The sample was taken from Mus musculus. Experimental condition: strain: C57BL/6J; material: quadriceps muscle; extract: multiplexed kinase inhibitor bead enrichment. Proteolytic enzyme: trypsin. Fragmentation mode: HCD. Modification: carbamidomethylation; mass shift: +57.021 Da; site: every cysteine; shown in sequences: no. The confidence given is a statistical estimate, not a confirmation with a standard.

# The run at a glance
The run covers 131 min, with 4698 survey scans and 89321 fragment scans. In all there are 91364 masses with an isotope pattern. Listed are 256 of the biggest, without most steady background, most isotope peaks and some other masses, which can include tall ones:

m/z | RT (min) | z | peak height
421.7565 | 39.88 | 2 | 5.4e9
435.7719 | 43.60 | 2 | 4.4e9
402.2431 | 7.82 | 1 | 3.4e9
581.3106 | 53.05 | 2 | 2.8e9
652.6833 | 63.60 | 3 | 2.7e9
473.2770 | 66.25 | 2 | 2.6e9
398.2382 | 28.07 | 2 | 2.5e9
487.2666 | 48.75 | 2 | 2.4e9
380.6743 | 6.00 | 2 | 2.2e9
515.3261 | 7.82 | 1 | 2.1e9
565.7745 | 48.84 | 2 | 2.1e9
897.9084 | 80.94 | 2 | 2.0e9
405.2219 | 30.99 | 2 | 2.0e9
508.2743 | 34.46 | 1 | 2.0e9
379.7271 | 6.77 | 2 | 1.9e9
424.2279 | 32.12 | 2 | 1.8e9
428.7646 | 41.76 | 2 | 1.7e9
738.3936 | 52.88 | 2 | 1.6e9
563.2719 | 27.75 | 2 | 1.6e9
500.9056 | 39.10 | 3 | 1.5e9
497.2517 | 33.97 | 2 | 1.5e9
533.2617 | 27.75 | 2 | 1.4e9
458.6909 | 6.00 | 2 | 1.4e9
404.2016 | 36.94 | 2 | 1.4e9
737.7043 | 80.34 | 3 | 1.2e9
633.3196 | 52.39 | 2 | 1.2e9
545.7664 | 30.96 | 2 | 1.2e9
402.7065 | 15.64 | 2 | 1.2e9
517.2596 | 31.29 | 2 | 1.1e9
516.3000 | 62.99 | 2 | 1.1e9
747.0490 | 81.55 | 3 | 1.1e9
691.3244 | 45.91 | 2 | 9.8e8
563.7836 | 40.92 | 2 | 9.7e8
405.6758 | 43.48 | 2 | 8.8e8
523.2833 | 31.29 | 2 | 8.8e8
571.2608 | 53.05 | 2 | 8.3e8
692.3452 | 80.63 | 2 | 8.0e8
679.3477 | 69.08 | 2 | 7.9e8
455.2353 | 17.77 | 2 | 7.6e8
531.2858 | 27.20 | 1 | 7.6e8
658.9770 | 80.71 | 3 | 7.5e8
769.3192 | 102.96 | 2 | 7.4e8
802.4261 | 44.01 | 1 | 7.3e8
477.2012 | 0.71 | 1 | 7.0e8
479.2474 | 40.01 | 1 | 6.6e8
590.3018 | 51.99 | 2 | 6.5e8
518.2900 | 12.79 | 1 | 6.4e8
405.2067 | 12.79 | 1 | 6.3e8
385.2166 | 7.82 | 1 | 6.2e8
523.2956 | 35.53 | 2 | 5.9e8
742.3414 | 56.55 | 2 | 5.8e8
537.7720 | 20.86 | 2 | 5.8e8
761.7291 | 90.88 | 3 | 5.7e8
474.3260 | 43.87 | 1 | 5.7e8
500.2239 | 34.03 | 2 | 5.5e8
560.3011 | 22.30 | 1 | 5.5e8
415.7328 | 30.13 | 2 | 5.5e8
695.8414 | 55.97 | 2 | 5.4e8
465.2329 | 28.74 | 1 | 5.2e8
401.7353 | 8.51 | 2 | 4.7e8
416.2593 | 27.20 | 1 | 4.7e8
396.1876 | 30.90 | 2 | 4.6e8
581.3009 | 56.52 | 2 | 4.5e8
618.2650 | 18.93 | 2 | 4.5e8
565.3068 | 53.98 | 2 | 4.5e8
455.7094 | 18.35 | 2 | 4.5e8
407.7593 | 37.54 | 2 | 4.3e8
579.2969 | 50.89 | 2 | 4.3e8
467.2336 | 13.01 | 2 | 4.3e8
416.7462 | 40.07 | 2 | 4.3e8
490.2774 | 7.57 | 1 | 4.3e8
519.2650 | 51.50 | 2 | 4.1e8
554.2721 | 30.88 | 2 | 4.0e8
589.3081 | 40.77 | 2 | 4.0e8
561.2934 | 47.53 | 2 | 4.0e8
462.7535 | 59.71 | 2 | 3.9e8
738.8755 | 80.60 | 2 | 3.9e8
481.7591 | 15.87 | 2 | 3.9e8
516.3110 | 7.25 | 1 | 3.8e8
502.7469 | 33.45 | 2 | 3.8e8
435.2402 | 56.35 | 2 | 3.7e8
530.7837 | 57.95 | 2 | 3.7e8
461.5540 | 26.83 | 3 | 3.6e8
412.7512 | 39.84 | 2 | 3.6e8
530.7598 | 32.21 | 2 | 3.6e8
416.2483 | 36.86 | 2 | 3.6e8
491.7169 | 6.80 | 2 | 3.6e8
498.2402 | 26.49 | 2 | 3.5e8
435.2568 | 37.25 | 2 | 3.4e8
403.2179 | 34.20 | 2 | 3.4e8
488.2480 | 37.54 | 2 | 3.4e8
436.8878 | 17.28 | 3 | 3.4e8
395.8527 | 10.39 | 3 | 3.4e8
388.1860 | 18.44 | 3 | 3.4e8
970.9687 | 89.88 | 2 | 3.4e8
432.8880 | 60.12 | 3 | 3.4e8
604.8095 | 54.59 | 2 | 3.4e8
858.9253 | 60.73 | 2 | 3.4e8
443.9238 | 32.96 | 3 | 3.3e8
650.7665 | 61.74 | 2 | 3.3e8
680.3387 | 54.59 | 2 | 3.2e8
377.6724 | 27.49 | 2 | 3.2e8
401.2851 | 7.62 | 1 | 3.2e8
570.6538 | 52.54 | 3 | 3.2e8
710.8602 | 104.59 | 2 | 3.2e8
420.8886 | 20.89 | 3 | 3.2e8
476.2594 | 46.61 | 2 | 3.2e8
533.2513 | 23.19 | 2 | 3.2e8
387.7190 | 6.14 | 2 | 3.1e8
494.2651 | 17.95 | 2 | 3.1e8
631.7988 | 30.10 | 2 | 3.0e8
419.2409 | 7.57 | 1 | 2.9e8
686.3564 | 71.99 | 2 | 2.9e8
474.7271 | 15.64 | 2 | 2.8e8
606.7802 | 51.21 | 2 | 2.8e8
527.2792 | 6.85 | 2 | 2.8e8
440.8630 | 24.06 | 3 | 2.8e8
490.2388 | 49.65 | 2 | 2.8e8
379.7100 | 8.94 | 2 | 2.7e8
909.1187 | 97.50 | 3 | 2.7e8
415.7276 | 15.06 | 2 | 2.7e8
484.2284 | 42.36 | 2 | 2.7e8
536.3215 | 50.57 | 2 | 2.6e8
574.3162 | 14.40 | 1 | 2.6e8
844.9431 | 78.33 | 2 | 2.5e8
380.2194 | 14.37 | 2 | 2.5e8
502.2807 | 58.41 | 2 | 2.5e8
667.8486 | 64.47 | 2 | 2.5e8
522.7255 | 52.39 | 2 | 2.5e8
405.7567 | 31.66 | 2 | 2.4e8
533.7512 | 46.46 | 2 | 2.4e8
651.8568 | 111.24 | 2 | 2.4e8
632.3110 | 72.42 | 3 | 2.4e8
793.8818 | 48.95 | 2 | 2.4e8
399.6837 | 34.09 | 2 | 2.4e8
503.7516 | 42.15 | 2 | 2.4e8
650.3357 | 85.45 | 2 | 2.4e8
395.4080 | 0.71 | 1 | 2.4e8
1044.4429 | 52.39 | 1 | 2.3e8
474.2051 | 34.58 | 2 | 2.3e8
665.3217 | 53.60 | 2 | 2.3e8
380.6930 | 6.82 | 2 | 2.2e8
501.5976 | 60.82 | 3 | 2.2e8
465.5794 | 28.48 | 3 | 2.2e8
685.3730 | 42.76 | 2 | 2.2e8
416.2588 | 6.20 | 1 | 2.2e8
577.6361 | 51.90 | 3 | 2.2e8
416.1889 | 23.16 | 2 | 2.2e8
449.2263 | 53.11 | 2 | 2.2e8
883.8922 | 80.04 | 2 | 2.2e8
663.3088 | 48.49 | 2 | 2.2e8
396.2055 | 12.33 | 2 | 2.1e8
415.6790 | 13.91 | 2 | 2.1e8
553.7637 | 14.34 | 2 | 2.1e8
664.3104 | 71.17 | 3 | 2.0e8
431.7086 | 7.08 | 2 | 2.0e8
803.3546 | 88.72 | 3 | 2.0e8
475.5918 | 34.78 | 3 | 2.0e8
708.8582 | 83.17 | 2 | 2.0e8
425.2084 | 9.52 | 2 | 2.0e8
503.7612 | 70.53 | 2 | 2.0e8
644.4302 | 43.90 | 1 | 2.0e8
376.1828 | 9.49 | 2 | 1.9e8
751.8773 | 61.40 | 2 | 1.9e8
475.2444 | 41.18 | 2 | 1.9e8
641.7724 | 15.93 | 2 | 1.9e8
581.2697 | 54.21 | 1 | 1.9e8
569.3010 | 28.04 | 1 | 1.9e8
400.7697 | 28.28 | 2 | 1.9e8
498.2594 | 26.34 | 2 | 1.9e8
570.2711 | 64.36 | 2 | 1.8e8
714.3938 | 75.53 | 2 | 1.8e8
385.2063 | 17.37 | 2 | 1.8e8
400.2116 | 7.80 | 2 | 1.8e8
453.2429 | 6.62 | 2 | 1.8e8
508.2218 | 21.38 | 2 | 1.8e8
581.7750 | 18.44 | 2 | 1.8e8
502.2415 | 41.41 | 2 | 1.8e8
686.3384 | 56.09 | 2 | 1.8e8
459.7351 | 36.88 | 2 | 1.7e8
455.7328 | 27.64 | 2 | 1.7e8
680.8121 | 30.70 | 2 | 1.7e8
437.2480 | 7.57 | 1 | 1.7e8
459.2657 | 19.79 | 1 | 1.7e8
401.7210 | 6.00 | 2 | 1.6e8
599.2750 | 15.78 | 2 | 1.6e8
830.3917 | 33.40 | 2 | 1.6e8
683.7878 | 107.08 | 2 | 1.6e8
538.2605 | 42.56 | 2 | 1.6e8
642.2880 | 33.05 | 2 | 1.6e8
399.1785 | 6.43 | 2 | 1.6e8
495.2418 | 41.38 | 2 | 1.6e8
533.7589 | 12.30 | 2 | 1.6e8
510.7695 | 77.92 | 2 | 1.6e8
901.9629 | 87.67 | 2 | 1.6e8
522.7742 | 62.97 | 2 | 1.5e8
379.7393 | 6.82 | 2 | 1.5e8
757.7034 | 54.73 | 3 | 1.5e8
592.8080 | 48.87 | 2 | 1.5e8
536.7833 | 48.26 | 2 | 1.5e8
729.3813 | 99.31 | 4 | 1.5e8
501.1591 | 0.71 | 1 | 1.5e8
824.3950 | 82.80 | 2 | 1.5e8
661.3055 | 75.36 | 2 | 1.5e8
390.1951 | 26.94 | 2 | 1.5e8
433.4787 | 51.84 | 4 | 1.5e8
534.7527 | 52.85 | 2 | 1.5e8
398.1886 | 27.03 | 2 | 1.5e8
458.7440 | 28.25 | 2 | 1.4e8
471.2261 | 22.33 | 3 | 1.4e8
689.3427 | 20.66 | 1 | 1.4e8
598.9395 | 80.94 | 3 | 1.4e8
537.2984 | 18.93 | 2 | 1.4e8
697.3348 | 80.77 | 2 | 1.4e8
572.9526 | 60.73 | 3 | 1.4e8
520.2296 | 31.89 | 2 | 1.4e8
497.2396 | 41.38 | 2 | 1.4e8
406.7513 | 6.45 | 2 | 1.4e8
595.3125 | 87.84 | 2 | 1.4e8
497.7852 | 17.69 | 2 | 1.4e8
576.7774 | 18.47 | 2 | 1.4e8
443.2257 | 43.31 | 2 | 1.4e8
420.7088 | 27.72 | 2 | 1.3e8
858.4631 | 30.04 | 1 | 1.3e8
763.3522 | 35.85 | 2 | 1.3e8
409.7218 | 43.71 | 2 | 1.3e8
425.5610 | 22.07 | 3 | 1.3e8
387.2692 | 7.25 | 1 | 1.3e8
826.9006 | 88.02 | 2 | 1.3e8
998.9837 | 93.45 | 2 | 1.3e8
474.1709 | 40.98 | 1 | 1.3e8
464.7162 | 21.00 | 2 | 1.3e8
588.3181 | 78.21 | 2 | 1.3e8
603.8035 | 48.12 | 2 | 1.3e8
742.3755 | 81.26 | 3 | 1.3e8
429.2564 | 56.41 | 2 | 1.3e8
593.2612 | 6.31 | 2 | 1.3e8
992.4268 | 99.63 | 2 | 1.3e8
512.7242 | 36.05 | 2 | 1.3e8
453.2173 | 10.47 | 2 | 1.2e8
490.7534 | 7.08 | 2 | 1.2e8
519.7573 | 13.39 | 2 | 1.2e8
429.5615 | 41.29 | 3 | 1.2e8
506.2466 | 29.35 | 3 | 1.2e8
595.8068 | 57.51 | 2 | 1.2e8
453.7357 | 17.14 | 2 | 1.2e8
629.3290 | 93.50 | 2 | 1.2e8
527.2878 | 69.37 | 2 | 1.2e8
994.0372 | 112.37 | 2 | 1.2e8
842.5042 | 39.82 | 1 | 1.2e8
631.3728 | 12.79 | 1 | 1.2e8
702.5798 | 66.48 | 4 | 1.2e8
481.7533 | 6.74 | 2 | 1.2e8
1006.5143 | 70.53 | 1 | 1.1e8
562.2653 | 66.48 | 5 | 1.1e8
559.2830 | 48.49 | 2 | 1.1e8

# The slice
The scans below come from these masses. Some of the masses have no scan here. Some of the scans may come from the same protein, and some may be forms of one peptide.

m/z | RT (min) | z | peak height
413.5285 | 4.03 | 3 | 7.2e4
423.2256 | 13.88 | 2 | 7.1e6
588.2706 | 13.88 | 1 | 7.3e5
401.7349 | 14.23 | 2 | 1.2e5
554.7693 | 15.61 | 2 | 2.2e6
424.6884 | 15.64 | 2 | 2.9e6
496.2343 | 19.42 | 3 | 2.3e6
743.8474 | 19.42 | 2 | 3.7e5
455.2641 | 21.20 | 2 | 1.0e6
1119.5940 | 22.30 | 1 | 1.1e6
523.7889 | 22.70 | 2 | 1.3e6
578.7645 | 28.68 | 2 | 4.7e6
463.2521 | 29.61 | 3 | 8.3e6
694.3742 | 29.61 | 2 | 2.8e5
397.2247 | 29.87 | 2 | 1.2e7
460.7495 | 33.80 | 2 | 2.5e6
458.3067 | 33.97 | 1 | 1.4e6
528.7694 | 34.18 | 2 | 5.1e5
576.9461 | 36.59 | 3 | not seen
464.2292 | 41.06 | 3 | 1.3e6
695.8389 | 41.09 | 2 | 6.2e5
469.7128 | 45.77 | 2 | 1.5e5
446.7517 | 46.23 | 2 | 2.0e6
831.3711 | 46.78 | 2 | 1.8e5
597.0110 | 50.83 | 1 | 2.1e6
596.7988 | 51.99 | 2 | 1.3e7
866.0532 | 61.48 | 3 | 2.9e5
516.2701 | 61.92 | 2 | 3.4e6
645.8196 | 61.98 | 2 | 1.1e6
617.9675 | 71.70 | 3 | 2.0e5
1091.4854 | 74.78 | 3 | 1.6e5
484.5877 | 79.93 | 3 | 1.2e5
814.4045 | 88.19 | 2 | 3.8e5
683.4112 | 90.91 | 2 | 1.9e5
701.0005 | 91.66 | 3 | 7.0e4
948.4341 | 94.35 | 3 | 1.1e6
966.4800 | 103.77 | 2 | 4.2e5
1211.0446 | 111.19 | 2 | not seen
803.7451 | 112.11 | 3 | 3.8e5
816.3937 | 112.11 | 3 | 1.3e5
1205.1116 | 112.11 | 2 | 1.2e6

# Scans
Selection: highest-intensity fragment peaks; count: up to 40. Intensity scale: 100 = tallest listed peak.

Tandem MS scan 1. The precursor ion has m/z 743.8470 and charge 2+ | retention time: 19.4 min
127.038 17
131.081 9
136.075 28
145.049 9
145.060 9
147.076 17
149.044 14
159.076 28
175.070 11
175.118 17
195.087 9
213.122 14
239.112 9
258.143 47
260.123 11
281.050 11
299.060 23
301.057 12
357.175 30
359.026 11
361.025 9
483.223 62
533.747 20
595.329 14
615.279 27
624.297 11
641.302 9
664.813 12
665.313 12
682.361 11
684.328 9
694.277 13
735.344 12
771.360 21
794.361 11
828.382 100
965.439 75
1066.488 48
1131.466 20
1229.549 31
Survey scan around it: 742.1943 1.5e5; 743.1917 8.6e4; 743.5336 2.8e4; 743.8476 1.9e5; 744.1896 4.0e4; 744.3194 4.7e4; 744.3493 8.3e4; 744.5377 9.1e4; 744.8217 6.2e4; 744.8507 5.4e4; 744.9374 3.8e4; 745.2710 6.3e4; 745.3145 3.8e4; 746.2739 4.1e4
Candidate: SAVYTHGSTAYSSR 99%
Source protein: Myomesin-1 (Myom1, Q62234)
Annotation:
ion	m/z
a2	131.08
Y immonium	136.08
GS internal	145.06
SS-CO internal	147.08
b2	159.08
SS internal	175.07
y1	175.12
HG internal	195.09
TH internal	239.11
b3	258.14
STA internal	260.12
y9++	483.22
y10++	533.75
y11++	615.28
b6-H2O	641.30
y12++	664.81
y12++ isotope	665.31
y6	684.33
y7	771.36
y8	828.38
y9	965.44
y10	1066.49
y11	1229.55

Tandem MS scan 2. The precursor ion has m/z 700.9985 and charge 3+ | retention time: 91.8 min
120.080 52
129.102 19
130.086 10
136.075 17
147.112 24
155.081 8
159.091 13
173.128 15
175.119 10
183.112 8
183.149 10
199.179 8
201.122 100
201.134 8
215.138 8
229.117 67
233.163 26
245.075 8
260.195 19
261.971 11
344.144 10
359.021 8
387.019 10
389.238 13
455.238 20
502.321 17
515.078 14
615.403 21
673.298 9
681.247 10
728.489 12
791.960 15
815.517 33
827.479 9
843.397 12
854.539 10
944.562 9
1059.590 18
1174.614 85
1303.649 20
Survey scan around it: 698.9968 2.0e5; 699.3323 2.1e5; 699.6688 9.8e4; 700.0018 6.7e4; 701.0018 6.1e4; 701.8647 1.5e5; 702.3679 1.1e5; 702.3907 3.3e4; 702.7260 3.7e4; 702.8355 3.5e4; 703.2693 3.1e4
Candidate: unidentified
A peptide near this m/z would explain some peaks: VEDDESLLLELK, charge 2, m/z 701.87; its peaks: y1 147.11, b2 229.12, y2 260.20, b3 344.14, y3 389.24, y4 502.32, y6 728.49, y8 944.56, y9 1059.59, y10 1174.61

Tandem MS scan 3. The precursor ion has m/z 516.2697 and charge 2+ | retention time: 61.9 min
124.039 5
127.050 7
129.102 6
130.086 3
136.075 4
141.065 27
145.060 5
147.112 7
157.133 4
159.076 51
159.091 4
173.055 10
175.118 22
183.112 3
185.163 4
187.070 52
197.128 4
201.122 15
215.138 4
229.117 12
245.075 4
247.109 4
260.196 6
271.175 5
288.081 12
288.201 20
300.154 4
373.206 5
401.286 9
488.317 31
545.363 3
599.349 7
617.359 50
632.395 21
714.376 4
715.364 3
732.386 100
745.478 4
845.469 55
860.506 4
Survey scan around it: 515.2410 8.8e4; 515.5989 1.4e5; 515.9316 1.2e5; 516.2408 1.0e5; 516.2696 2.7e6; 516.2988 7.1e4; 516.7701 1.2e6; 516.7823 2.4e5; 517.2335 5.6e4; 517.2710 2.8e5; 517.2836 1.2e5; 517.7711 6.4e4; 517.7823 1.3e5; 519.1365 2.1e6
Candidate: GELDESLLR 99%
Source protein: Myomesin-1 (Myom1, Q62234)
Annotation:
ion	m/z
a2	159.08
y1	175.12
SL-H2O internal	183.11
b2	187.07
SL internal	201.12
LD internal	229.12
DE internal	245.08
y2-NH3	271.18
y2	288.20
b3	300.15
y3	401.29
y4	488.32
y5-H2O	599.35
y5	617.36
y6-H2O	714.38
y6-NH3	715.36
y6	732.39
y7	845.47
Likely co-fragmented peptide: GDDLSTAILK, charge 2, m/z 516.78; its peaks: y1 147.11, b2 173.06, y2 260.20, b3 288.08, y5 545.36, y6 632.40, y7 745.48, y8 860.51

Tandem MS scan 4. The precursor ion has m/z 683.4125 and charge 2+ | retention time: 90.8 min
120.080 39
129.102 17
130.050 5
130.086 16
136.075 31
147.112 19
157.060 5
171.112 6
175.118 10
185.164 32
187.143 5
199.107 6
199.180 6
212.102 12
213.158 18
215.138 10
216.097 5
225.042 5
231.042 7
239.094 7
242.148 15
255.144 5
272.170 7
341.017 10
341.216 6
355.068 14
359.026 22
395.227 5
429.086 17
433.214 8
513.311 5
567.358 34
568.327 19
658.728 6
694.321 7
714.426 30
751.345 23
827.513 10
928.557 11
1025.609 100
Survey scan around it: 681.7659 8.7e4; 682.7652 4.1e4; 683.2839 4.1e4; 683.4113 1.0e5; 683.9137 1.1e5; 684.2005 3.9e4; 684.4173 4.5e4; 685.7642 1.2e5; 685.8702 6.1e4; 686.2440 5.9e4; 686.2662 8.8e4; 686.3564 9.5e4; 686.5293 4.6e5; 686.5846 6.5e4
Candidate: VLQPTIFPVVPR 99%
Source protein: Long-chain-fatty-acid--CoA ligase 1 (Acsl1, P41216)
Annotation:
ion	m/z
F immonium	120.08
PT-CO internal	171.11
y1	175.12
a2	185.16
TI-CO internal	187.14
PT internal	199.11
b2	213.16
TI internal	215.14
LQ internal	242.15
y2-NH3	255.14
y2	272.17
b3	341.22
y9++	513.31
y5	567.36
y10-H2O++	568.33
y6	714.43
y7	827.51
y8	928.56
y9	1025.61

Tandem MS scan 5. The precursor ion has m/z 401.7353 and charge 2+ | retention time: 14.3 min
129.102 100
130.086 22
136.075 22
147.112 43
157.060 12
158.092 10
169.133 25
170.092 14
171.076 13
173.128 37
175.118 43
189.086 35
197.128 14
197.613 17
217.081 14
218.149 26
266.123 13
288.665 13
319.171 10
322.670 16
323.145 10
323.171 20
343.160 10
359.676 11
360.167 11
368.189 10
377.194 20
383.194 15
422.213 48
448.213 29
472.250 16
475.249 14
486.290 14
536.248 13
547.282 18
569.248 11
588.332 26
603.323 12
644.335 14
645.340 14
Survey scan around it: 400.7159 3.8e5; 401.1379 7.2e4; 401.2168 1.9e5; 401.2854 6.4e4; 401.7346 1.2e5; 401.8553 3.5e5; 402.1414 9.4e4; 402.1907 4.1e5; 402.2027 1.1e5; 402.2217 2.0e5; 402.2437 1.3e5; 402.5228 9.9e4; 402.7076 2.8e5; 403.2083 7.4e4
Candidate: KAGQSRR 80% / something else 20%
Source protein: Piezo-type mechanosensitive ion channel component 1 (Piezo1, E2JF22), if the peptide is right
Annotation:
ion	m/z
y1-NH3	158.09
y1	175.12
b4-NH3	368.19
b5	472.25
y5	603.32

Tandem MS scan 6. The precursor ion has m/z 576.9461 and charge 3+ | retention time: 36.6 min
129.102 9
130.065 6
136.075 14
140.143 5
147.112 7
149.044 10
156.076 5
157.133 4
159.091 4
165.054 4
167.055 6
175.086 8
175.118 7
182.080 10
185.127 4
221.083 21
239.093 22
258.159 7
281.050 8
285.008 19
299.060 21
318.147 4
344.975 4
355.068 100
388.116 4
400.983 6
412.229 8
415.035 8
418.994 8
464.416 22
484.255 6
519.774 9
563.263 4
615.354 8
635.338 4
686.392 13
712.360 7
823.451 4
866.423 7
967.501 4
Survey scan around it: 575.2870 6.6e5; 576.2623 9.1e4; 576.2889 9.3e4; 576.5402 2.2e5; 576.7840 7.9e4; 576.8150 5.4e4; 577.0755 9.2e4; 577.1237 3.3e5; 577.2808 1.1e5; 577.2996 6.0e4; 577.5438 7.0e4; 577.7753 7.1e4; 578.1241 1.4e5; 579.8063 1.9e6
Candidate: RPEVTEPEEVASEEK 60% / something else 40%
Source protein: Monocarboxylate transporter 4 (Slc16a3, P57787), if the peptide is right
Annotation:
ion	m/z
y1-H2O	129.10
y1	147.11
y5	563.26
b6	712.36

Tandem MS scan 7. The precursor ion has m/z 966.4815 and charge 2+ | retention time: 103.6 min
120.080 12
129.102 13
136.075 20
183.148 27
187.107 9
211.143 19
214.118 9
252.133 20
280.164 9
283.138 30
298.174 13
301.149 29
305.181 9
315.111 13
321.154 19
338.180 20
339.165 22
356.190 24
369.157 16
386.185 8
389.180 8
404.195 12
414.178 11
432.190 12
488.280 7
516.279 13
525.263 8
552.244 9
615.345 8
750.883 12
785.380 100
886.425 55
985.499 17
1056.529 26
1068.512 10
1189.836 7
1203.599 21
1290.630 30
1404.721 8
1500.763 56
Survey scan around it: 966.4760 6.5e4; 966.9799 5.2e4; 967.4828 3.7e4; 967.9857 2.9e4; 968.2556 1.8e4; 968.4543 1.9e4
Candidate: GGVSMPLSFAVTPYGYASK 99%
Source protein: Myomesin-1 (Myom1, Q62234)
Annotation:
ion	m/z
F immonium	120.08
y1-H2O	129.10
Y immonium	136.08
PL-CO internal	183.15
VS internal	187.11
PL internal	211.14
b3	214.12
PLS-H2O internal	280.16
b4-H2O	283.14
PLS internal	298.17
b4	301.15
y3	305.18
a5	404.20
b5-H2O	414.18
b5	432.19
PLSFA internal	516.28
y5	525.26
PYGYA internal	552.24
PLSFAV internal	615.35
y14++	750.88
y7	785.38
y8	886.43
y9	985.50
y10	1056.53
y11	1203.60
y12	1290.63
y14	1500.76

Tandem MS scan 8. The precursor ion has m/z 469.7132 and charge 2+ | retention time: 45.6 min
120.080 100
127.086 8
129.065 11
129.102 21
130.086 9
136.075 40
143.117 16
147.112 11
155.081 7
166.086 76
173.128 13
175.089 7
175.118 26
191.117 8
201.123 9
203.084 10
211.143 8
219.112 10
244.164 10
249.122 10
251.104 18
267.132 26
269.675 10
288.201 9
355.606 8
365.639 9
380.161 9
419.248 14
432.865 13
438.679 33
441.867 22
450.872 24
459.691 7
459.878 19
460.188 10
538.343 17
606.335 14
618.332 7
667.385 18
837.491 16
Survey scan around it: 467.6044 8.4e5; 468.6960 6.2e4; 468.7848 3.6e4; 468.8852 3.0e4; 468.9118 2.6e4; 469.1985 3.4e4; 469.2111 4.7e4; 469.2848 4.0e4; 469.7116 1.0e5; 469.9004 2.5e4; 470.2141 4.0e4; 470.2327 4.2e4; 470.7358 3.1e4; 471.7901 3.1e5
Candidate: AGAEGSSNVF 40% / something else 60%
Source protein: Myosin regulatory light chain 11 (Myl11, P97457), if the peptide is right
Annotation:
ion	m/z
F immonium	120.08
b2	129.07
y1	166.09

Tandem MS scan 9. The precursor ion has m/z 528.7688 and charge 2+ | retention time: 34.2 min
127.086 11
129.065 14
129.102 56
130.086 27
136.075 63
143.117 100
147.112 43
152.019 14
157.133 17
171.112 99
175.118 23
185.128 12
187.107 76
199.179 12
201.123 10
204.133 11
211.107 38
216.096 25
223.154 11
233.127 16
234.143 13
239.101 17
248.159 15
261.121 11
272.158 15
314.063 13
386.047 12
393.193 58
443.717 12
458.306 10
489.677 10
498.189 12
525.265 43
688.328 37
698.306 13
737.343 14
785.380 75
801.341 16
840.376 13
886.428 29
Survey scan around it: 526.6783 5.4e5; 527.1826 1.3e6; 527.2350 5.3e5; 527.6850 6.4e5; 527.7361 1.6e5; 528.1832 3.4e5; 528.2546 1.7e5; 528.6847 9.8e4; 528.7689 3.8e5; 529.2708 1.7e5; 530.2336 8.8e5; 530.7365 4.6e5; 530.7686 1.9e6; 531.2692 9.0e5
Against scan 7, the neutral mass is about 875.43 Da lighter. The peaks in common include scan 7's y5, y7 and y8.
Candidate: AVTPYGYASK 99%
Source protein: Myomesin-1 (Myom1, Q62234)
Annotation:
ion	m/z
y1-H2O	129.10
y1-NH3	130.09
Y immonium	136.08
a2	143.12
y1	147.11
b2	171.11
VT internal	201.12
PY-CO internal	233.13
y2	234.14
PY internal	261.12
b3	272.16
y7++	393.19
y8++	443.72
y5	525.27
y6	688.33
y7	785.38
y8	886.43

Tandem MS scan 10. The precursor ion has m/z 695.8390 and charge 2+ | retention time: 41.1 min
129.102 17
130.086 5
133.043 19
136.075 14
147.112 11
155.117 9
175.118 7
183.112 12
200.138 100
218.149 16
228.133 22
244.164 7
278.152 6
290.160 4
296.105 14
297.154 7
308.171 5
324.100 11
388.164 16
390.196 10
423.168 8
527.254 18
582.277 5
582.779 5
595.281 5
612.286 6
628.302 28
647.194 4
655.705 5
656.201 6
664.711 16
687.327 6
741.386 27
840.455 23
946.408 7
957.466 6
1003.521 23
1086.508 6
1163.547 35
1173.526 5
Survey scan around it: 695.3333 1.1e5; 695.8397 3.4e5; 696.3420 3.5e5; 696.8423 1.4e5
Candidate: NICYVITHGDAK 99%
Source protein: Myosin regulatory light chain 11 (Myl11, P97457)
Annotation:
ion	m/z
y1-H2O	129.10
y1-NH3	130.09
C(cam) immonium	133.04
Y immonium	136.08
y1	147.11
a2	200.14
y2	218.15
b2	228.13
CY-CO internal	296.11
CY internal	324.10
b3	388.16
y4	390.20
CYV internal	423.17
y5	527.25
y10++	582.28
y10++ isotope	582.78
y6	628.30
precursor-NH3++	687.33
y7	741.39
y8	840.46
y9	1003.52
y10	1163.55
b10	1173.53

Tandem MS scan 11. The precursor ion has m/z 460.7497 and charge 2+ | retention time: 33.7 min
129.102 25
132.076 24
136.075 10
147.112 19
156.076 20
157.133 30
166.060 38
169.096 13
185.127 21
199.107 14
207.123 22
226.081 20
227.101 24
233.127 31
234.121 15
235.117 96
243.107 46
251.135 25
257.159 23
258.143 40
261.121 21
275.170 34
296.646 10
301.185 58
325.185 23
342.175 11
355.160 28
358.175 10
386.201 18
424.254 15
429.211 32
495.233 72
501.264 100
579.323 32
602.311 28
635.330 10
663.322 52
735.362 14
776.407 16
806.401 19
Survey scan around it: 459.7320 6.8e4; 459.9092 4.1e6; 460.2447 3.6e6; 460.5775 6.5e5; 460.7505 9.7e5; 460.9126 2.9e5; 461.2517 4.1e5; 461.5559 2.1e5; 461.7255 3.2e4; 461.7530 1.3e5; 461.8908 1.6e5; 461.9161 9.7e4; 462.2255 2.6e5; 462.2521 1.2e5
Candidate: no reliable match

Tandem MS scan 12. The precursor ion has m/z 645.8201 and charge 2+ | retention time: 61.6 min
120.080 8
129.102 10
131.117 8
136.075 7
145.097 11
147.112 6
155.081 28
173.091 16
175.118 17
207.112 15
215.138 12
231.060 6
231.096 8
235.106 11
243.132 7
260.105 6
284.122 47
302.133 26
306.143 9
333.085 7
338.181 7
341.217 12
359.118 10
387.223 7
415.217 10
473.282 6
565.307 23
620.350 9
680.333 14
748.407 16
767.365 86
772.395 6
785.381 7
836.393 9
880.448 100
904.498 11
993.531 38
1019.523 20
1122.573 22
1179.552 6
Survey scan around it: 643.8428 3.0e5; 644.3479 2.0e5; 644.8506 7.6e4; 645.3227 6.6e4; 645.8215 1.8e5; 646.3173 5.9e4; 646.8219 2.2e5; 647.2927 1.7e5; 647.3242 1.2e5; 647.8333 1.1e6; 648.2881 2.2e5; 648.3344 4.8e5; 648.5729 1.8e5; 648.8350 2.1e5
Candidate: SFAVTPYGYASK 35% / something else 65%
Source protein: Myomesin-1 (Myom1, Q62234), if the peptide is right
Annotation:
ion	m/z
F immonium	120.08
y1-H2O	129.10
Y immonium	136.08
y1	147.11
a2	207.11
b2	235.11
b3	306.14
y7-H2O	767.37
y7	785.38

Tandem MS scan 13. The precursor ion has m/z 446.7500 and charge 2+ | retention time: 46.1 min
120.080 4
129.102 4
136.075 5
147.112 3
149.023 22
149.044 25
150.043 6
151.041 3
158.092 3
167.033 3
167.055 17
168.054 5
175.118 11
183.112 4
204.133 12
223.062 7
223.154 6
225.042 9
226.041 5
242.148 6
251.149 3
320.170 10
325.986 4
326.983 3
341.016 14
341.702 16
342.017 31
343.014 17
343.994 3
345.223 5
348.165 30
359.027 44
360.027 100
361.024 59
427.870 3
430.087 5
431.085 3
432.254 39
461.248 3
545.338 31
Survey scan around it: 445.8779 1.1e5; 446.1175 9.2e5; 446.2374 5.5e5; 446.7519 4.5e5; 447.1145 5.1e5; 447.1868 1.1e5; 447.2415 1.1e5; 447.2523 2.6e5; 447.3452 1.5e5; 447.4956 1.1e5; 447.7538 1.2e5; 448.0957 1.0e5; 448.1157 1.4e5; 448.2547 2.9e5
Candidate: (-17.03)-QVHISGIR 99%
Source protein: Myomesin-1 (Myom1, Q62234)
Annotation:
ion	m/z
y1-NH3	158.09
y1	175.12
a2	183.11
a3	320.17
y6++	341.70
y3	345.22
b3	348.17
y4	432.25
b4	461.25
y5	545.34

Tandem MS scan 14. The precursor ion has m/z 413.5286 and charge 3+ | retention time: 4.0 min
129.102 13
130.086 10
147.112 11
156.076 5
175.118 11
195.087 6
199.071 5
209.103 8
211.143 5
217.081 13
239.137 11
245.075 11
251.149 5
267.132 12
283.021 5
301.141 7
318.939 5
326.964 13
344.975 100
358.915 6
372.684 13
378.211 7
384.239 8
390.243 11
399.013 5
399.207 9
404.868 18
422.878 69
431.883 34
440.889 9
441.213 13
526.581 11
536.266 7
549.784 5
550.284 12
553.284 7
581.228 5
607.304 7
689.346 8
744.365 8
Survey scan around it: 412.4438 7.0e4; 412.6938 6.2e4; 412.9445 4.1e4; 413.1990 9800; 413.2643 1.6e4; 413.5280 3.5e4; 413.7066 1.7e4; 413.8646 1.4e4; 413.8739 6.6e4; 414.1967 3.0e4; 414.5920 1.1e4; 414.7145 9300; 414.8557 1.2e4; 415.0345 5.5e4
Candidate: DELHHAHSHR 99%
Source protein: Histidine-rich calcium-binding protein (Hrc, Q9WVE4)
Annotation:
ion	m/z
y1	175.12
a2	217.08
b2	245.08
y6++	372.68
y3	399.21
y7++	441.21
y4	536.27
y5	607.30
y6	744.37

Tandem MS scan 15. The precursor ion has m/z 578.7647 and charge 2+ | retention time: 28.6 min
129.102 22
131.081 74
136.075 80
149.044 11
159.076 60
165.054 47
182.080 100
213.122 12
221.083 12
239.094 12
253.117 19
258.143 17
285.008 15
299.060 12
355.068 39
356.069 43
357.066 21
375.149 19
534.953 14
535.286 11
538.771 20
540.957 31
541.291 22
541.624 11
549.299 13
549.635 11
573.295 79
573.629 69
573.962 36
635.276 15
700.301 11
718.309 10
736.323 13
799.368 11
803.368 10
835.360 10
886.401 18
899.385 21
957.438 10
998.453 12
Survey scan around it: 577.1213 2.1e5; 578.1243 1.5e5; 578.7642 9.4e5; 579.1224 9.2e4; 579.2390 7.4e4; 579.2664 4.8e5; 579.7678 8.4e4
Compared with scan 1, this peptide measures about 330.16 Da lighter. Shared peaks include scan 1's b2 and b3. Moved by the same mass: that scan's y9 to 635.28 (y6 here), y10 to 736.32 (y7 here), y11 to 899.39 (y8 here).
Candidate: SAVYTHGSTAY 99%
Source protein: Myomesin-1 (Myom1, Q62234)
Annotation:
ion	m/z
a2	131.08
Y immonium	136.08
b2	159.08
y1	182.08
y2	253.12
b3	258.14
y6	635.28
y7-H2O	718.31
y7	736.32
b8	803.37
b9-H2O	886.40
y8	899.39
b10-H2O	957.44
y9	998.45

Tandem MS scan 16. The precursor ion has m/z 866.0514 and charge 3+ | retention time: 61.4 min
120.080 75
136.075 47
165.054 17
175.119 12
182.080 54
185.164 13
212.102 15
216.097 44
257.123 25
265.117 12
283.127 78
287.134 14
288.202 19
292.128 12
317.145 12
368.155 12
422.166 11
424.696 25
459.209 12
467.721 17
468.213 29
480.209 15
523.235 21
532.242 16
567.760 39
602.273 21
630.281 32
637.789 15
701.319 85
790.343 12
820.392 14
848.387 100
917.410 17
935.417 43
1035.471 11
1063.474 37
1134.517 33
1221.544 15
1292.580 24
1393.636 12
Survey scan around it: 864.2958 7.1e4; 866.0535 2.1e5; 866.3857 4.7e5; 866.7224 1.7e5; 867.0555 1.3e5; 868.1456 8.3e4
Candidate: RQESEAFSQASATSYQQQASQTY 99%
Source protein: Myomesin-1 (Myom1, Q62234)
Annotation:
ion	m/z
F immonium	120.08
Y immonium	136.08
y1	182.08
SQ internal	216.10
QQ internal	257.12
y2-H2O	265.12
y2	283.13
SQA internal	287.13
YQ internal	292.13
SQT internal	317.15
b7++	424.70
b8-H2O++	459.21
b8++	468.21
y4-H2O	480.21
b9-H2O++	523.24
b9++	532.24
b10++	567.76
b11-H2O++	602.27
b5	630.28
b12-H2O++	637.79
b6	701.32
a7	820.39
b7	848.39
b8-H2O	917.41
b8	935.42
b9	1063.47
b10	1134.52
b11	1221.54
b12	1292.58
b13	1393.64

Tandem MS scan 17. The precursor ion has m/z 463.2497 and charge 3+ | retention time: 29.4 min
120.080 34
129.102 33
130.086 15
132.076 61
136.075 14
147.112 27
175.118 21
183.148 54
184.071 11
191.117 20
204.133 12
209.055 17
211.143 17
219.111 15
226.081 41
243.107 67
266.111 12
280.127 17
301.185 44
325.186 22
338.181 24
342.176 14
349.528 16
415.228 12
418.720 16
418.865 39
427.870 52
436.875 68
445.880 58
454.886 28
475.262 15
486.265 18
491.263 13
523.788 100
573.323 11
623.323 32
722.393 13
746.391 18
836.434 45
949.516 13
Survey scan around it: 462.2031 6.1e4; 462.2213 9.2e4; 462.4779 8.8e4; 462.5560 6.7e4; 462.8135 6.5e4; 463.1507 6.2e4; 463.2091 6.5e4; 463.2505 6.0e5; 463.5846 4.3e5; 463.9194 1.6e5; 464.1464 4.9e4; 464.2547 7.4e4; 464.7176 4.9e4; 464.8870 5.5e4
Candidate: NQVPINVHANPGK 99%
Source protein: Myomesin-1 (Myom1, Q62234)
Annotation:
ion	m/z
y1-H2O	129.10
y1-NH3	130.09
y1	147.11
PI-CO internal	183.15
y2	204.13
PI internal	211.14
b2-NH3	226.08
b2	243.11
y3	301.19
QVP internal	325.19
b3	342.18
y10+++	349.53
y4	415.23
y8++	418.72
y9++	475.26
y5	486.27
y10++	523.79
y11++	573.32
y6	623.32
y7	722.39
y8	836.43
y9	949.52

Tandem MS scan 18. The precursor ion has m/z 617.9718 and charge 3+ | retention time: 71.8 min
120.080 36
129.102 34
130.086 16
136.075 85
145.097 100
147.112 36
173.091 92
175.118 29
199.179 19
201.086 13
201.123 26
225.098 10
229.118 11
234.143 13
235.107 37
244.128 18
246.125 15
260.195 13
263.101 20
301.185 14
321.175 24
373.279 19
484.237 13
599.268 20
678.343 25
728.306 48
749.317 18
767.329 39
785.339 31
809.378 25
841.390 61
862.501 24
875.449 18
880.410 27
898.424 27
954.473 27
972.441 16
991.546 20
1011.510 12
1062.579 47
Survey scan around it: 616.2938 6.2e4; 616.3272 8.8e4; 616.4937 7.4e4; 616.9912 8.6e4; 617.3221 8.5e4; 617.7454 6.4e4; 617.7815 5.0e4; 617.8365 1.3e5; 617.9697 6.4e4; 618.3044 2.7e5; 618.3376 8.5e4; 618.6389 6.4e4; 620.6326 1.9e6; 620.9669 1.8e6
Candidate: SHGLTDSSLLLEDYSSK 99%
Source protein: Myomesin-1 (Myom1, Q62234)
Annotation:
ion	m/z
y1-H2O	129.10
y1-NH3	130.09
Y immonium	136.08
y1	147.11
SL internal	201.12
b2	225.10
y2	234.14
y3	321.18
y4	484.24
y5	599.27
y6	728.31
b8-H2O	767.33
b8	785.34
y7	841.39
b9-H2O	880.41
b9	898.42
y8	954.47
b10	1011.51

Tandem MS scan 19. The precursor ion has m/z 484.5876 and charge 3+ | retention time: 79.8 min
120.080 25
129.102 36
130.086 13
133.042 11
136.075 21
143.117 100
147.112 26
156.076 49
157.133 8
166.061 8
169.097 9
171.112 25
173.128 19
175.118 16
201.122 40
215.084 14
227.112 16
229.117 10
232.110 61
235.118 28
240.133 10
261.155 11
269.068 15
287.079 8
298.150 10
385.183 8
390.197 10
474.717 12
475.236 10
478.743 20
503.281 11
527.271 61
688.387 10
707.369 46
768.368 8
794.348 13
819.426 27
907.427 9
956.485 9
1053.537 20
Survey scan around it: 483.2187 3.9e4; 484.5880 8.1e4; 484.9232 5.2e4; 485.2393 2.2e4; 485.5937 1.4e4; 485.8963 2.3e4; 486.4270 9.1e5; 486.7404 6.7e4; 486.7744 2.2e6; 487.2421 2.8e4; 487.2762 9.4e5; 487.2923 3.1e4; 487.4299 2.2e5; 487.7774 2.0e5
Candidate: AVDIPHMDIEALK 99%
Source protein: Large ribosomal subunit protein uL1 (Rpl10a, P53026)
Annotation:
ion	m/z
y1-H2O	129.10
y1-NH3	130.09
a2	143.12
y1	147.11
b2	171.11
y8++	478.74
y9++	527.27
y6	688.39
y7	819.43
y8	956.49
y9	1053.54

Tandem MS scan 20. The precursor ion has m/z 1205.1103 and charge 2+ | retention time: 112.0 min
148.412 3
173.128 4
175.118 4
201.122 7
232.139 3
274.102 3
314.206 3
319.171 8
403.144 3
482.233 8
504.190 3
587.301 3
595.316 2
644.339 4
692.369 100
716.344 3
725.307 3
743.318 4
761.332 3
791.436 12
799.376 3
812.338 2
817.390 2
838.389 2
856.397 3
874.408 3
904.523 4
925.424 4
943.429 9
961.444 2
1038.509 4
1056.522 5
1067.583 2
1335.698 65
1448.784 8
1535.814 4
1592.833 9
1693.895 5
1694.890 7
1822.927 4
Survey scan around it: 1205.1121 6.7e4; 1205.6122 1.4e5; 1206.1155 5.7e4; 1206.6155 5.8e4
Candidate: SLLSGEETGSLPGNYLVPIYSGR 99%
Source protein: Myomesin-1 (Myom1, Q62234)
Annotation:
ion	m/z
a2	173.13
y1	175.12
b2	201.12
y2	232.14
SGE internal	274.10
b3	314.21
y3	319.17
SGEE internal	403.14
y4	482.23
b6	587.30
y5	595.32
PGNYLV internal	644.34
y6	692.37
b7	716.34
y7	791.44
b8-H2O	799.38
b8	817.39
b9-H2O	856.40
b9	874.41
y8	904.52
b10-H2O	943.43
b10	961.44
b11-H2O	1056.52
y9	1067.58
y12	1335.70
y13	1448.78
y14	1535.81
y15	1592.83
y16	1693.90
y16 isotope	1694.89
y17	1822.93

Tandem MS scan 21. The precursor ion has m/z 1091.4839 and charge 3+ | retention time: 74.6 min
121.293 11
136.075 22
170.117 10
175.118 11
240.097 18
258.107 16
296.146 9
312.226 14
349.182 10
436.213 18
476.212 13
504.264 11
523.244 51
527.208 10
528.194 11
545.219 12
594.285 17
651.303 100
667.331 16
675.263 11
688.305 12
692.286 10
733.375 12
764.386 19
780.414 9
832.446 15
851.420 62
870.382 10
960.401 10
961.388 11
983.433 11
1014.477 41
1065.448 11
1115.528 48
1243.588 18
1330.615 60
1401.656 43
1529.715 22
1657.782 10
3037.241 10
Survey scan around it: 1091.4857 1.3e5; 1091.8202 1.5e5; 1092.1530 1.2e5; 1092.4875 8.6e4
Candidate: QESEAFSQASATSYQQQASQTYSLGASSSSR 99%
Source protein: Myomesin-1 (Myom1, Q62234)
Annotation:
ion	m/z
Y immonium	136.08
y1	175.12
b2-H2O	240.10
b2	258.11
y3	349.18
y4	436.21
y5	523.24
b5-H2O	527.21
b5-NH3	528.19
b5	545.22
y6	594.29
y7	651.30
b6-NH3	675.26
b6	692.29
y8	764.39
y9	851.42
b9-H2O	960.40
b9-NH3	961.39
y10	1014.48
b10	1065.45
y11	1115.53
y12	1243.59
y13	1330.62
y14	1401.66
y15	1529.72
y16	1657.78

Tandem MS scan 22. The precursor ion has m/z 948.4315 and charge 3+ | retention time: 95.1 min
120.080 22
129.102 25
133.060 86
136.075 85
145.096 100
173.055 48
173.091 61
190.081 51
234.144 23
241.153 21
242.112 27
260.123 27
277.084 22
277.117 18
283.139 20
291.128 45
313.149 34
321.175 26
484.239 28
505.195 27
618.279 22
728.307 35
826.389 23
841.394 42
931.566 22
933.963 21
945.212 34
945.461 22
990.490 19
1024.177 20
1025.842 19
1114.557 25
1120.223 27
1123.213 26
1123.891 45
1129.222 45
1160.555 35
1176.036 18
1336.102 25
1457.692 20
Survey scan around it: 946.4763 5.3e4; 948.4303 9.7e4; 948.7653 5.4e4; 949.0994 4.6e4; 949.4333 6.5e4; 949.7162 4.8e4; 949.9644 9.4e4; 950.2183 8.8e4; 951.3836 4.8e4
Compared with scan 18, this peptide measures about 991.38 Da heavier. Shared peaks include that scan's y2, y3, y4, y6 and y7.
Candidate: TASAYDYGYSHGLTDSSLLLEDYSSK 90%
Source protein: Myomesin-1 (Myom1, Q62234)
Annotation:
ion	m/z
y1-H2O	129.10
Y immonium	136.08
a2	145.10
b2	173.09
y2	234.14
b3-H2O	242.11
b3	260.12
y5-H2O++	291.13
b4-H2O	313.15
y3	321.18
y4	484.24
y6	728.31
y7	841.39
y24++	1336.10
y13	1457.69

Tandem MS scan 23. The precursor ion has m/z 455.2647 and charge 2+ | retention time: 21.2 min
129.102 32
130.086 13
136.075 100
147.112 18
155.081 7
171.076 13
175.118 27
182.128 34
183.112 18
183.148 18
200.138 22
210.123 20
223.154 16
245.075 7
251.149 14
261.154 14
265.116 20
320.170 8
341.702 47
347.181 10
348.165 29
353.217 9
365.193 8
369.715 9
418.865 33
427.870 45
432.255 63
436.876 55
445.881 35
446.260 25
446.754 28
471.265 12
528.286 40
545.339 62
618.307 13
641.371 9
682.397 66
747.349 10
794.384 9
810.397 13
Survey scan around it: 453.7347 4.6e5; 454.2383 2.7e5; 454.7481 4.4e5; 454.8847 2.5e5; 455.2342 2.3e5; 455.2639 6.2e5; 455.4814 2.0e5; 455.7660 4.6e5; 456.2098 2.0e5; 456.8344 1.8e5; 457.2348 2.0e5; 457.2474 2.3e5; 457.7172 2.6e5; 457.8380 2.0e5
Compared with scan 13, the neutral mass is about 17.03 Da heavier. Shared peaks include scan 13's y1, y4, y5 and y6++. Shifted by that mass: scan 13's b3 to 365.19.
Candidate: QVHISGIR 99%
Source protein: Myomesin-1 (Myom1, Q62234)
Annotation:
ion	m/z
y1	175.12
a2	200.14
b2-H2O	210.12
y6++	341.70
b3-H2O	347.18
b3-NH3	348.17
b3	365.19
y4	432.26
precursor-H2O++	446.26
precursor-NH3++	446.75
y5	545.34
y6	682.40

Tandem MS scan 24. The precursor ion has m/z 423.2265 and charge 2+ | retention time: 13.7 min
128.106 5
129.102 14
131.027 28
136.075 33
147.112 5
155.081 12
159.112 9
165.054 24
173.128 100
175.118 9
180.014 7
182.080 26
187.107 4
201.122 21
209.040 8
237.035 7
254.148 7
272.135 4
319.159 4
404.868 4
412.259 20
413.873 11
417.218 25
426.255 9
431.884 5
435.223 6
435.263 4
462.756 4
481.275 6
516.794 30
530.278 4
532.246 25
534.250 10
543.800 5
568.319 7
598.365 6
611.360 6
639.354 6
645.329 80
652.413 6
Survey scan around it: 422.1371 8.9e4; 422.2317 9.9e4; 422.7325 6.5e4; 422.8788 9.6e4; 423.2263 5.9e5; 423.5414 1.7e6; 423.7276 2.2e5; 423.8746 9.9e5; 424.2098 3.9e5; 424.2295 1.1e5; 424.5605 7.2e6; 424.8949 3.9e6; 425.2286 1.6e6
Candidate: TVIDQNR 95%
Source protein: Myosin regulatory light chain 11 (Myl11, P97457)
Annotation:
ion	m/z
a2	173.13
y1	175.12
b2	201.12
y2-NH3	272.14
y3	417.22
y4	532.25
y5	645.33

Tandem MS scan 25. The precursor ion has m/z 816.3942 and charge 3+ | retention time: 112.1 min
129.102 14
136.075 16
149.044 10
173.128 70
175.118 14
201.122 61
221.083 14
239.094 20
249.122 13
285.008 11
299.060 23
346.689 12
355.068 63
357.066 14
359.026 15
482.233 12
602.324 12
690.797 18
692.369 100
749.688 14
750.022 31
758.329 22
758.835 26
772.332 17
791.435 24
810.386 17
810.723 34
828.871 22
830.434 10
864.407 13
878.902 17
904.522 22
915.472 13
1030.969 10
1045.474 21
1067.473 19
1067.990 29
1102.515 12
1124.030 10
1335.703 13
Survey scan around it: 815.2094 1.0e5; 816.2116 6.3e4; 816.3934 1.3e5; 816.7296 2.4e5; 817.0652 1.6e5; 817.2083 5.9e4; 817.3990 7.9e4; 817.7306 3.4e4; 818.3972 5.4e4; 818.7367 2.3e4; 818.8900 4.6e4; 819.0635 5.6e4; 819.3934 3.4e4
Candidate: SLLSGEETGSLPGNYLVPIYSGR + a calcium ion in place of two protons (+37.947 Da) (site open) 40% / something else 60%
Source protein: Myomesin-1 (Myom1, Q62234), if the peptide is right
Annotation:
ion	m/z
Y immonium	136.08
a2	173.13
y1	175.12
b2	201.12
y6++	346.69
y4	482.23
y6	692.37
y21+++	749.69
y21+++ isotope	750.02
y7	791.44
precursor-H2O+++	810.39
precursor-NH3+++	810.72
y8	904.52
y21++	1124.03
y12	1335.70

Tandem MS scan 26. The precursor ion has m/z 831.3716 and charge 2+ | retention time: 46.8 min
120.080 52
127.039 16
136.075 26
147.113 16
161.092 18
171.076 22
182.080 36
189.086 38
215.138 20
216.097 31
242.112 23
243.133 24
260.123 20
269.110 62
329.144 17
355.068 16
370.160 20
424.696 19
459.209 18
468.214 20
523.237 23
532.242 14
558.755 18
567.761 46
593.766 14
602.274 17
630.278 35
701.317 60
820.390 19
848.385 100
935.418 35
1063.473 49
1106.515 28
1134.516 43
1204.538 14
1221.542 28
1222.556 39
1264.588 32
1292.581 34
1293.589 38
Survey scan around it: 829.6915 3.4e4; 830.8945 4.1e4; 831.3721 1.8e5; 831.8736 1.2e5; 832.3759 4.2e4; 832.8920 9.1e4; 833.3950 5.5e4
Relative to scan 16, the neutral mass is about 934.40 Da lighter. Shared peaks include scan 16's b8++, b9, b9++, b10, b10++, b11, b12 and y1.
Candidate: RQESEAFSQASATSY 99%
Source protein: Myomesin-1 (Myom1, Q62234)
Annotation:
ion	m/z
F immonium	120.08
Y immonium	136.08
TS-CO internal	161.09
TS-H2O internal	171.08
y1	182.08
TS internal	189.09
SQ internal	216.10
SAT-H2O internal	242.11
SAT internal	260.12
y2	269.11
y3	370.16
b7++	424.70
b8-H2O++	459.21
b8++	468.21
b9-H2O++	523.24
b9++	532.24
b10-H2O++	558.76
b10++	567.76
b11-H2O++	602.27
b5	630.28
b6	701.32
a7	820.39
b7	848.39
b8	935.42
b9	1063.47
a10	1106.52
b10	1134.52
b11	1221.54
b11 isotope	1222.56
a12	1264.59
b12	1292.58
b12 isotope	1293.59

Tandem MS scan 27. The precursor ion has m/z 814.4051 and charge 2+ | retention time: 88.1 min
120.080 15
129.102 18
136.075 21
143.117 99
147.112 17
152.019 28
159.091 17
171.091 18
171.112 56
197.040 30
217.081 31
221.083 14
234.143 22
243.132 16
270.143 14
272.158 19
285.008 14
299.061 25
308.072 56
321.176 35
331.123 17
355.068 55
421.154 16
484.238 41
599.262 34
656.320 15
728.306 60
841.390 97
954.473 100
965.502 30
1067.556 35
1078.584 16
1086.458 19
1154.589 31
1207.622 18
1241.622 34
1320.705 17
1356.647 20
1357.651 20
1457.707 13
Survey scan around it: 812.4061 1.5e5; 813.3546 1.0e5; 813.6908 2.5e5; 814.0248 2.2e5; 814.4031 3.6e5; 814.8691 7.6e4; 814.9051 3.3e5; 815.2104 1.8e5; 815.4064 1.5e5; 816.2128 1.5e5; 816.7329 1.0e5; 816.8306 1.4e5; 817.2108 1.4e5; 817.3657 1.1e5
Against scan 18, the neutral mass is about 224.10 Da lighter. Recurring here: that scan's y1, y2, y3, y4, y5, y6, y7 and y8.
Candidate: GLTDSSLLLEDYSSK 99%
Source protein: Myomesin-1 (Myom1, Q62234)
Annotation:
ion	m/z
y1-H2O	129.10
Y immonium	136.08
a2	143.12
y1	147.11
b2	171.11
TD internal	217.08
y2	234.14
LE internal	243.13
b3	272.16
y3	321.18
y4	484.24
y5	599.26
b7-H2O	656.32
y6	728.31
y7	841.39
y8	954.47
y9	1067.56
y10	1154.59
y11	1241.62
y12	1356.65
y12 isotope	1357.65

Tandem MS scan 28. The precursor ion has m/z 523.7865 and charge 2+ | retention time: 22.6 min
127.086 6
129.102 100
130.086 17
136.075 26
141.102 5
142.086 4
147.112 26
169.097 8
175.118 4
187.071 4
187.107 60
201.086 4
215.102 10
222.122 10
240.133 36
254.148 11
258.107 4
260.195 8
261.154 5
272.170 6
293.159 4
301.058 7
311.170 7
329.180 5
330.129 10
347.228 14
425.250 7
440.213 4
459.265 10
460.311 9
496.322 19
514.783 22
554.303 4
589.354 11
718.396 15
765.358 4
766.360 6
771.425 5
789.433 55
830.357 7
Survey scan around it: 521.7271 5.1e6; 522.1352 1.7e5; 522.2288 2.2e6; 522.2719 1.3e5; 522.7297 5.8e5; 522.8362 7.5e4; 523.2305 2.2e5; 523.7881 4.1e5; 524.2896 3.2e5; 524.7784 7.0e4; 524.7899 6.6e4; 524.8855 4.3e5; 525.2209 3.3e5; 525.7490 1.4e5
Candidate: EKAEELSLK 99%
Source protein: Myomesin-1 (Myom1, Q62234)
Annotation:
ion	m/z
y1-H2O	129.10
y1-NH3	130.09
y1	147.11
AE internal	201.09
b2-H2O	240.13
y2	260.20
b3-H2O	311.17
b3	329.18
AEE internal	330.13
y3	347.23
b4-H2O	440.21
y8++	459.27
y4	460.31
precursor-H2O++	514.78
y5	589.35
y6	718.40
y7-H2O	771.43
y7	789.43

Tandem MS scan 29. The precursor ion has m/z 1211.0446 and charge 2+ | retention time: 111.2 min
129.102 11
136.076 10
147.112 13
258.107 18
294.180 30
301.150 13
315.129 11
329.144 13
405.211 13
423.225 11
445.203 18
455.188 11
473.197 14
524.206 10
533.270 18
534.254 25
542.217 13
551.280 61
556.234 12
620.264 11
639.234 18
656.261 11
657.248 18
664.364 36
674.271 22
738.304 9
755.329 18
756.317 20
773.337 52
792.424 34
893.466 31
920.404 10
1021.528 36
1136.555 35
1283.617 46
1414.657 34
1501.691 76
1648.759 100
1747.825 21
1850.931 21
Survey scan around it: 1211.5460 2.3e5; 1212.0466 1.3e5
Candidate: AGAEGSSNVFSMFDQTQIQEFK 98%
Source protein: Myosin regulatory light chain 11 (Myl11, P97457)
Annotation:
ion	m/z
y1-H2O	129.10
y1	147.11
QE internal	258.11
y2	294.18
a4	301.15
GAEG internal	315.13
b4	329.14
y3-H2O	405.21
y3	423.23
a6	445.20
b6-H2O	455.19
b6	473.20
y4-H2O	533.27
y4-NH3	534.25
b7-H2O	542.22
y4	551.28
b8-H2O	656.26
b8-NH3	657.25
y5	664.36
b8	674.27
b9-H2O	755.33
b9-NH3	756.32
b9	773.34
y6	792.42
y7	893.47
b10	920.40
y8	1021.53
y9	1136.56
y10	1283.62
y11	1414.66
y12	1501.69
y13	1648.76
y14	1747.83

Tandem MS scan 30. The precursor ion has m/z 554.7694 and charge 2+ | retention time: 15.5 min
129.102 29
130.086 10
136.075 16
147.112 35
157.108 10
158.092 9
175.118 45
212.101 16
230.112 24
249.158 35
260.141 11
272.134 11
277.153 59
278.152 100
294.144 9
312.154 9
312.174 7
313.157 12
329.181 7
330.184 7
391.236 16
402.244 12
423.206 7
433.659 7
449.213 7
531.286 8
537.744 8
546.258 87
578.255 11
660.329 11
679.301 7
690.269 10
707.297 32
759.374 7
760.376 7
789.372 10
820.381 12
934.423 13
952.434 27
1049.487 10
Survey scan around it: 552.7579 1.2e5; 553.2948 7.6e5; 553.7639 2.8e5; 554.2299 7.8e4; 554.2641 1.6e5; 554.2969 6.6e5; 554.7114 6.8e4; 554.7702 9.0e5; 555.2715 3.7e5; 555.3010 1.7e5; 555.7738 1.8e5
Candidate: ERYEEVQR 60% / REYEEVQR 35%
The peaks leave doubt about the order of one residue pair.
Source protein: Extracellular tyrosine-protein kinase PKDCC (Pkdcc, Q5RJI4), if the peptide is right
Annotation (first sequence):
ion	m/z
Y immonium	136.08
y1-H2O	157.11
y1-NH3	158.09
y1	175.12
y3	402.24
b3	449.21
y4	531.29
precursor-NH3++	546.26
b4	578.26
y5	660.33
a5	679.30
b5-NH3	690.27
b5	707.30
b7	934.42

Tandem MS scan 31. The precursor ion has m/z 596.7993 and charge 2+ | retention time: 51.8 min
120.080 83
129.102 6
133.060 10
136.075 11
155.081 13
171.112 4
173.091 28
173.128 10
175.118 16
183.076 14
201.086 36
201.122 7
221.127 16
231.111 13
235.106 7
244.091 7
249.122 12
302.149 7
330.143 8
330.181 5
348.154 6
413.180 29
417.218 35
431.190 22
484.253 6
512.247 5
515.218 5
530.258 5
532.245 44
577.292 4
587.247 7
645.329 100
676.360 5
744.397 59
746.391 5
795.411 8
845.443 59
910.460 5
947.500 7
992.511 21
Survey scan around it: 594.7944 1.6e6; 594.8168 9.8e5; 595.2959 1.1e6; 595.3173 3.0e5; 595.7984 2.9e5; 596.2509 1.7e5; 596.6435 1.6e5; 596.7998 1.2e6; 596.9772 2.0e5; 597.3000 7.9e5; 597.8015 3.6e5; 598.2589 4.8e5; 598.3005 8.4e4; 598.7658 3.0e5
Against scan 24, the neutral mass is about 347.15 Da heavier. Shared peaks include scan 24's y1, y3, y4 and y5.
Candidate: EAFTVIDQNR 99%
Source protein: Myosin regulatory light chain 11 (Myl11, P97457)
Annotation:
ion	m/z
F immonium	120.08
a2	173.09
TV-CO internal	173.13
y1	175.12
b2-H2O	183.08
b2	201.09
TV internal	201.12
FT-CO internal	221.13
FT-H2O internal	231.11
DQ internal	244.09
FT internal	249.12
b3-H2O	330.14
b3	348.15
y3	417.22
b4-H2O	431.19
y4-NH3	515.22
b5-H2O	530.26
y4	532.25
y5	645.33
y6	744.40
y7	845.44
y8	992.51

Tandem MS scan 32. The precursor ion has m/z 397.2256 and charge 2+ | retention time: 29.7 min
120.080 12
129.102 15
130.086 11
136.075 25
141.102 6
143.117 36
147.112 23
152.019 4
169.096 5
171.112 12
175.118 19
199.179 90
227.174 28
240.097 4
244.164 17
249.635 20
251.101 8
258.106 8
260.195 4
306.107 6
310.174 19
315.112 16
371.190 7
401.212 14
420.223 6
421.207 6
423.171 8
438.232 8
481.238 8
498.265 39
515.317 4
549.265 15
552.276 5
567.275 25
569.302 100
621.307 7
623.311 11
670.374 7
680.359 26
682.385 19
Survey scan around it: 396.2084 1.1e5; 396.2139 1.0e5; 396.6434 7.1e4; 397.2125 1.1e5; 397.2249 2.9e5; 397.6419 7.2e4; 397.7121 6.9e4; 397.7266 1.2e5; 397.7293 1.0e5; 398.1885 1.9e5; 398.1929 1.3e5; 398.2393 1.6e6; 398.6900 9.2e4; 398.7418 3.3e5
Candidate: LLSDAFK 35% / LLSFGEK 15% / LLMSTTK 5% / something else 45%
The evidence is split between these peptides.
Annotation (first sequence):
ion	m/z
F immonium	120.08
y1-H2O	129.10
y1-NH3	130.09
y1	147.11
a2	199.18
b2	227.17
y5-H2O	549.27
y5	567.28
y6	680.36

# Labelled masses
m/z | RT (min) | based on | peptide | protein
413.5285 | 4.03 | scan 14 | DELHHAHSHR | Hrc
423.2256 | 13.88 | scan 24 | TVIDQNR | Myl11
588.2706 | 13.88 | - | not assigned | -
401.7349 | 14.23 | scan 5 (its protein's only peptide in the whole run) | KAGQSRR (uncertain) | Piezo1, if the peptide is right (rests on one peptide)
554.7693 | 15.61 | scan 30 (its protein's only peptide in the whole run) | ERYEEVQR (uncertain) | Pkdcc, if the peptide is right (rests on one peptide)
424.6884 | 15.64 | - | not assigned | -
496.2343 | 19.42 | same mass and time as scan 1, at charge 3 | SAVYTHGSTAYSSR | Myom1
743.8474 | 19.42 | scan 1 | SAVYTHGSTAYSSR | Myom1
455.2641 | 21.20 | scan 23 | QVHISGIR | Myom1
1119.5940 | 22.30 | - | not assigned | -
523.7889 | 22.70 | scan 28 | EKAEELSLK | Myom1
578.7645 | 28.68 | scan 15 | SAVYTHGSTAY | Myom1
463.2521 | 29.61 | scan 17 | NQVPINVHANPGK | Myom1
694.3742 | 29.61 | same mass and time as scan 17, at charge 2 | NQVPINVHANPGK | Myom1
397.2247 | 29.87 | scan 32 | LLSDAFK (only a guess) | -
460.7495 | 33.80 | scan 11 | not assigned | -
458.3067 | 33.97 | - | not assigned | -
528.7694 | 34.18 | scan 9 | AVTPYGYASK | Myom1
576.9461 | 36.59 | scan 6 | RPEVTEPEEVASEEK (uncertain) | Slc16a3, if the peptide is right
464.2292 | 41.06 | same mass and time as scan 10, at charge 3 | NICYVITHGDAK | Myl11
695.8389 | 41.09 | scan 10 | NICYVITHGDAK | Myl11
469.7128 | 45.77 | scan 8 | AGAEGSSNVF (only a guess) | Myl11, if the peptide is right
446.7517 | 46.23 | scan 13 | (-17.03)-QVHISGIR | Myom1
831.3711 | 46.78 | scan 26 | RQESEAFSQASATSY | Myom1
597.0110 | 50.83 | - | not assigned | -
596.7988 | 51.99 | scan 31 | EAFTVIDQNR | Myl11
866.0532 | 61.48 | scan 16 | RQESEAFSQASATSYQQQASQTY | Myom1
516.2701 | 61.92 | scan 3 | GELDESLLR | Myom1
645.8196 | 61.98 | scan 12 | SFAVTPYGYASK (only a guess) | Myom1, if the peptide is right
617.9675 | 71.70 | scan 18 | SHGLTDSSLLLEDYSSK | Myom1
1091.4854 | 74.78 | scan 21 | QESEAFSQASATSYQQQASQTYSLGASSSSR | Myom1
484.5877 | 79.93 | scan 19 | AVDIPHMDIEALK | Rpl10a
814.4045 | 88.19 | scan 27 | GLTDSSLLLEDYSSK | Myom1
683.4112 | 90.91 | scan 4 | VLQPTIFPVVPR | Acsl1
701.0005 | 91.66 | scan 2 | not assigned | -
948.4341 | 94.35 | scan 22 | TASAYDYGYSHGLTDSSLLLEDYSSK | Myom1
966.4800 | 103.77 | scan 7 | GGVSMPLSFAVTPYGYASK | Myom1
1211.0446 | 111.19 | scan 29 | AGAEGSSNVFSMFDQTQIQEFK | Myl11
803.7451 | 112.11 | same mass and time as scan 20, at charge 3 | SLLSGEETGSLPGNYLVPIYSGR | Myom1
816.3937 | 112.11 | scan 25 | SLLSGEETGSLPGNYLVPIYSGR with a calcium ion in place of two protons (+37.947 Da) (unlocalised) (only a guess) | Myom1, if the peptide is right
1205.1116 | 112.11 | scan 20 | SLLSGEETGSLPGNYLVPIYSGR | Myom1

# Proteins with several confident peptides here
- Scans 1, 3, 7, 9, 13, 15, 16, 17, 18, 20, 21, 22, 23, 26, 27 and 28: 15 peptides of Myomesin-1 (Myom1, Q62234). These scans cover residues 36-49, 55-86, 97-122, 133-163, 228-236, 294-306 and 355-382 of its 1667 residues. Scans 12 and 25 may belong here too.
- Scans 10, 24, 29 and 31: 4 peptides of Myosin regulatory light chain 11 (Myl11, P97457). These scans cover residues 10-41 and 155-166 of its 169 residues. Scan 8 may belong here too.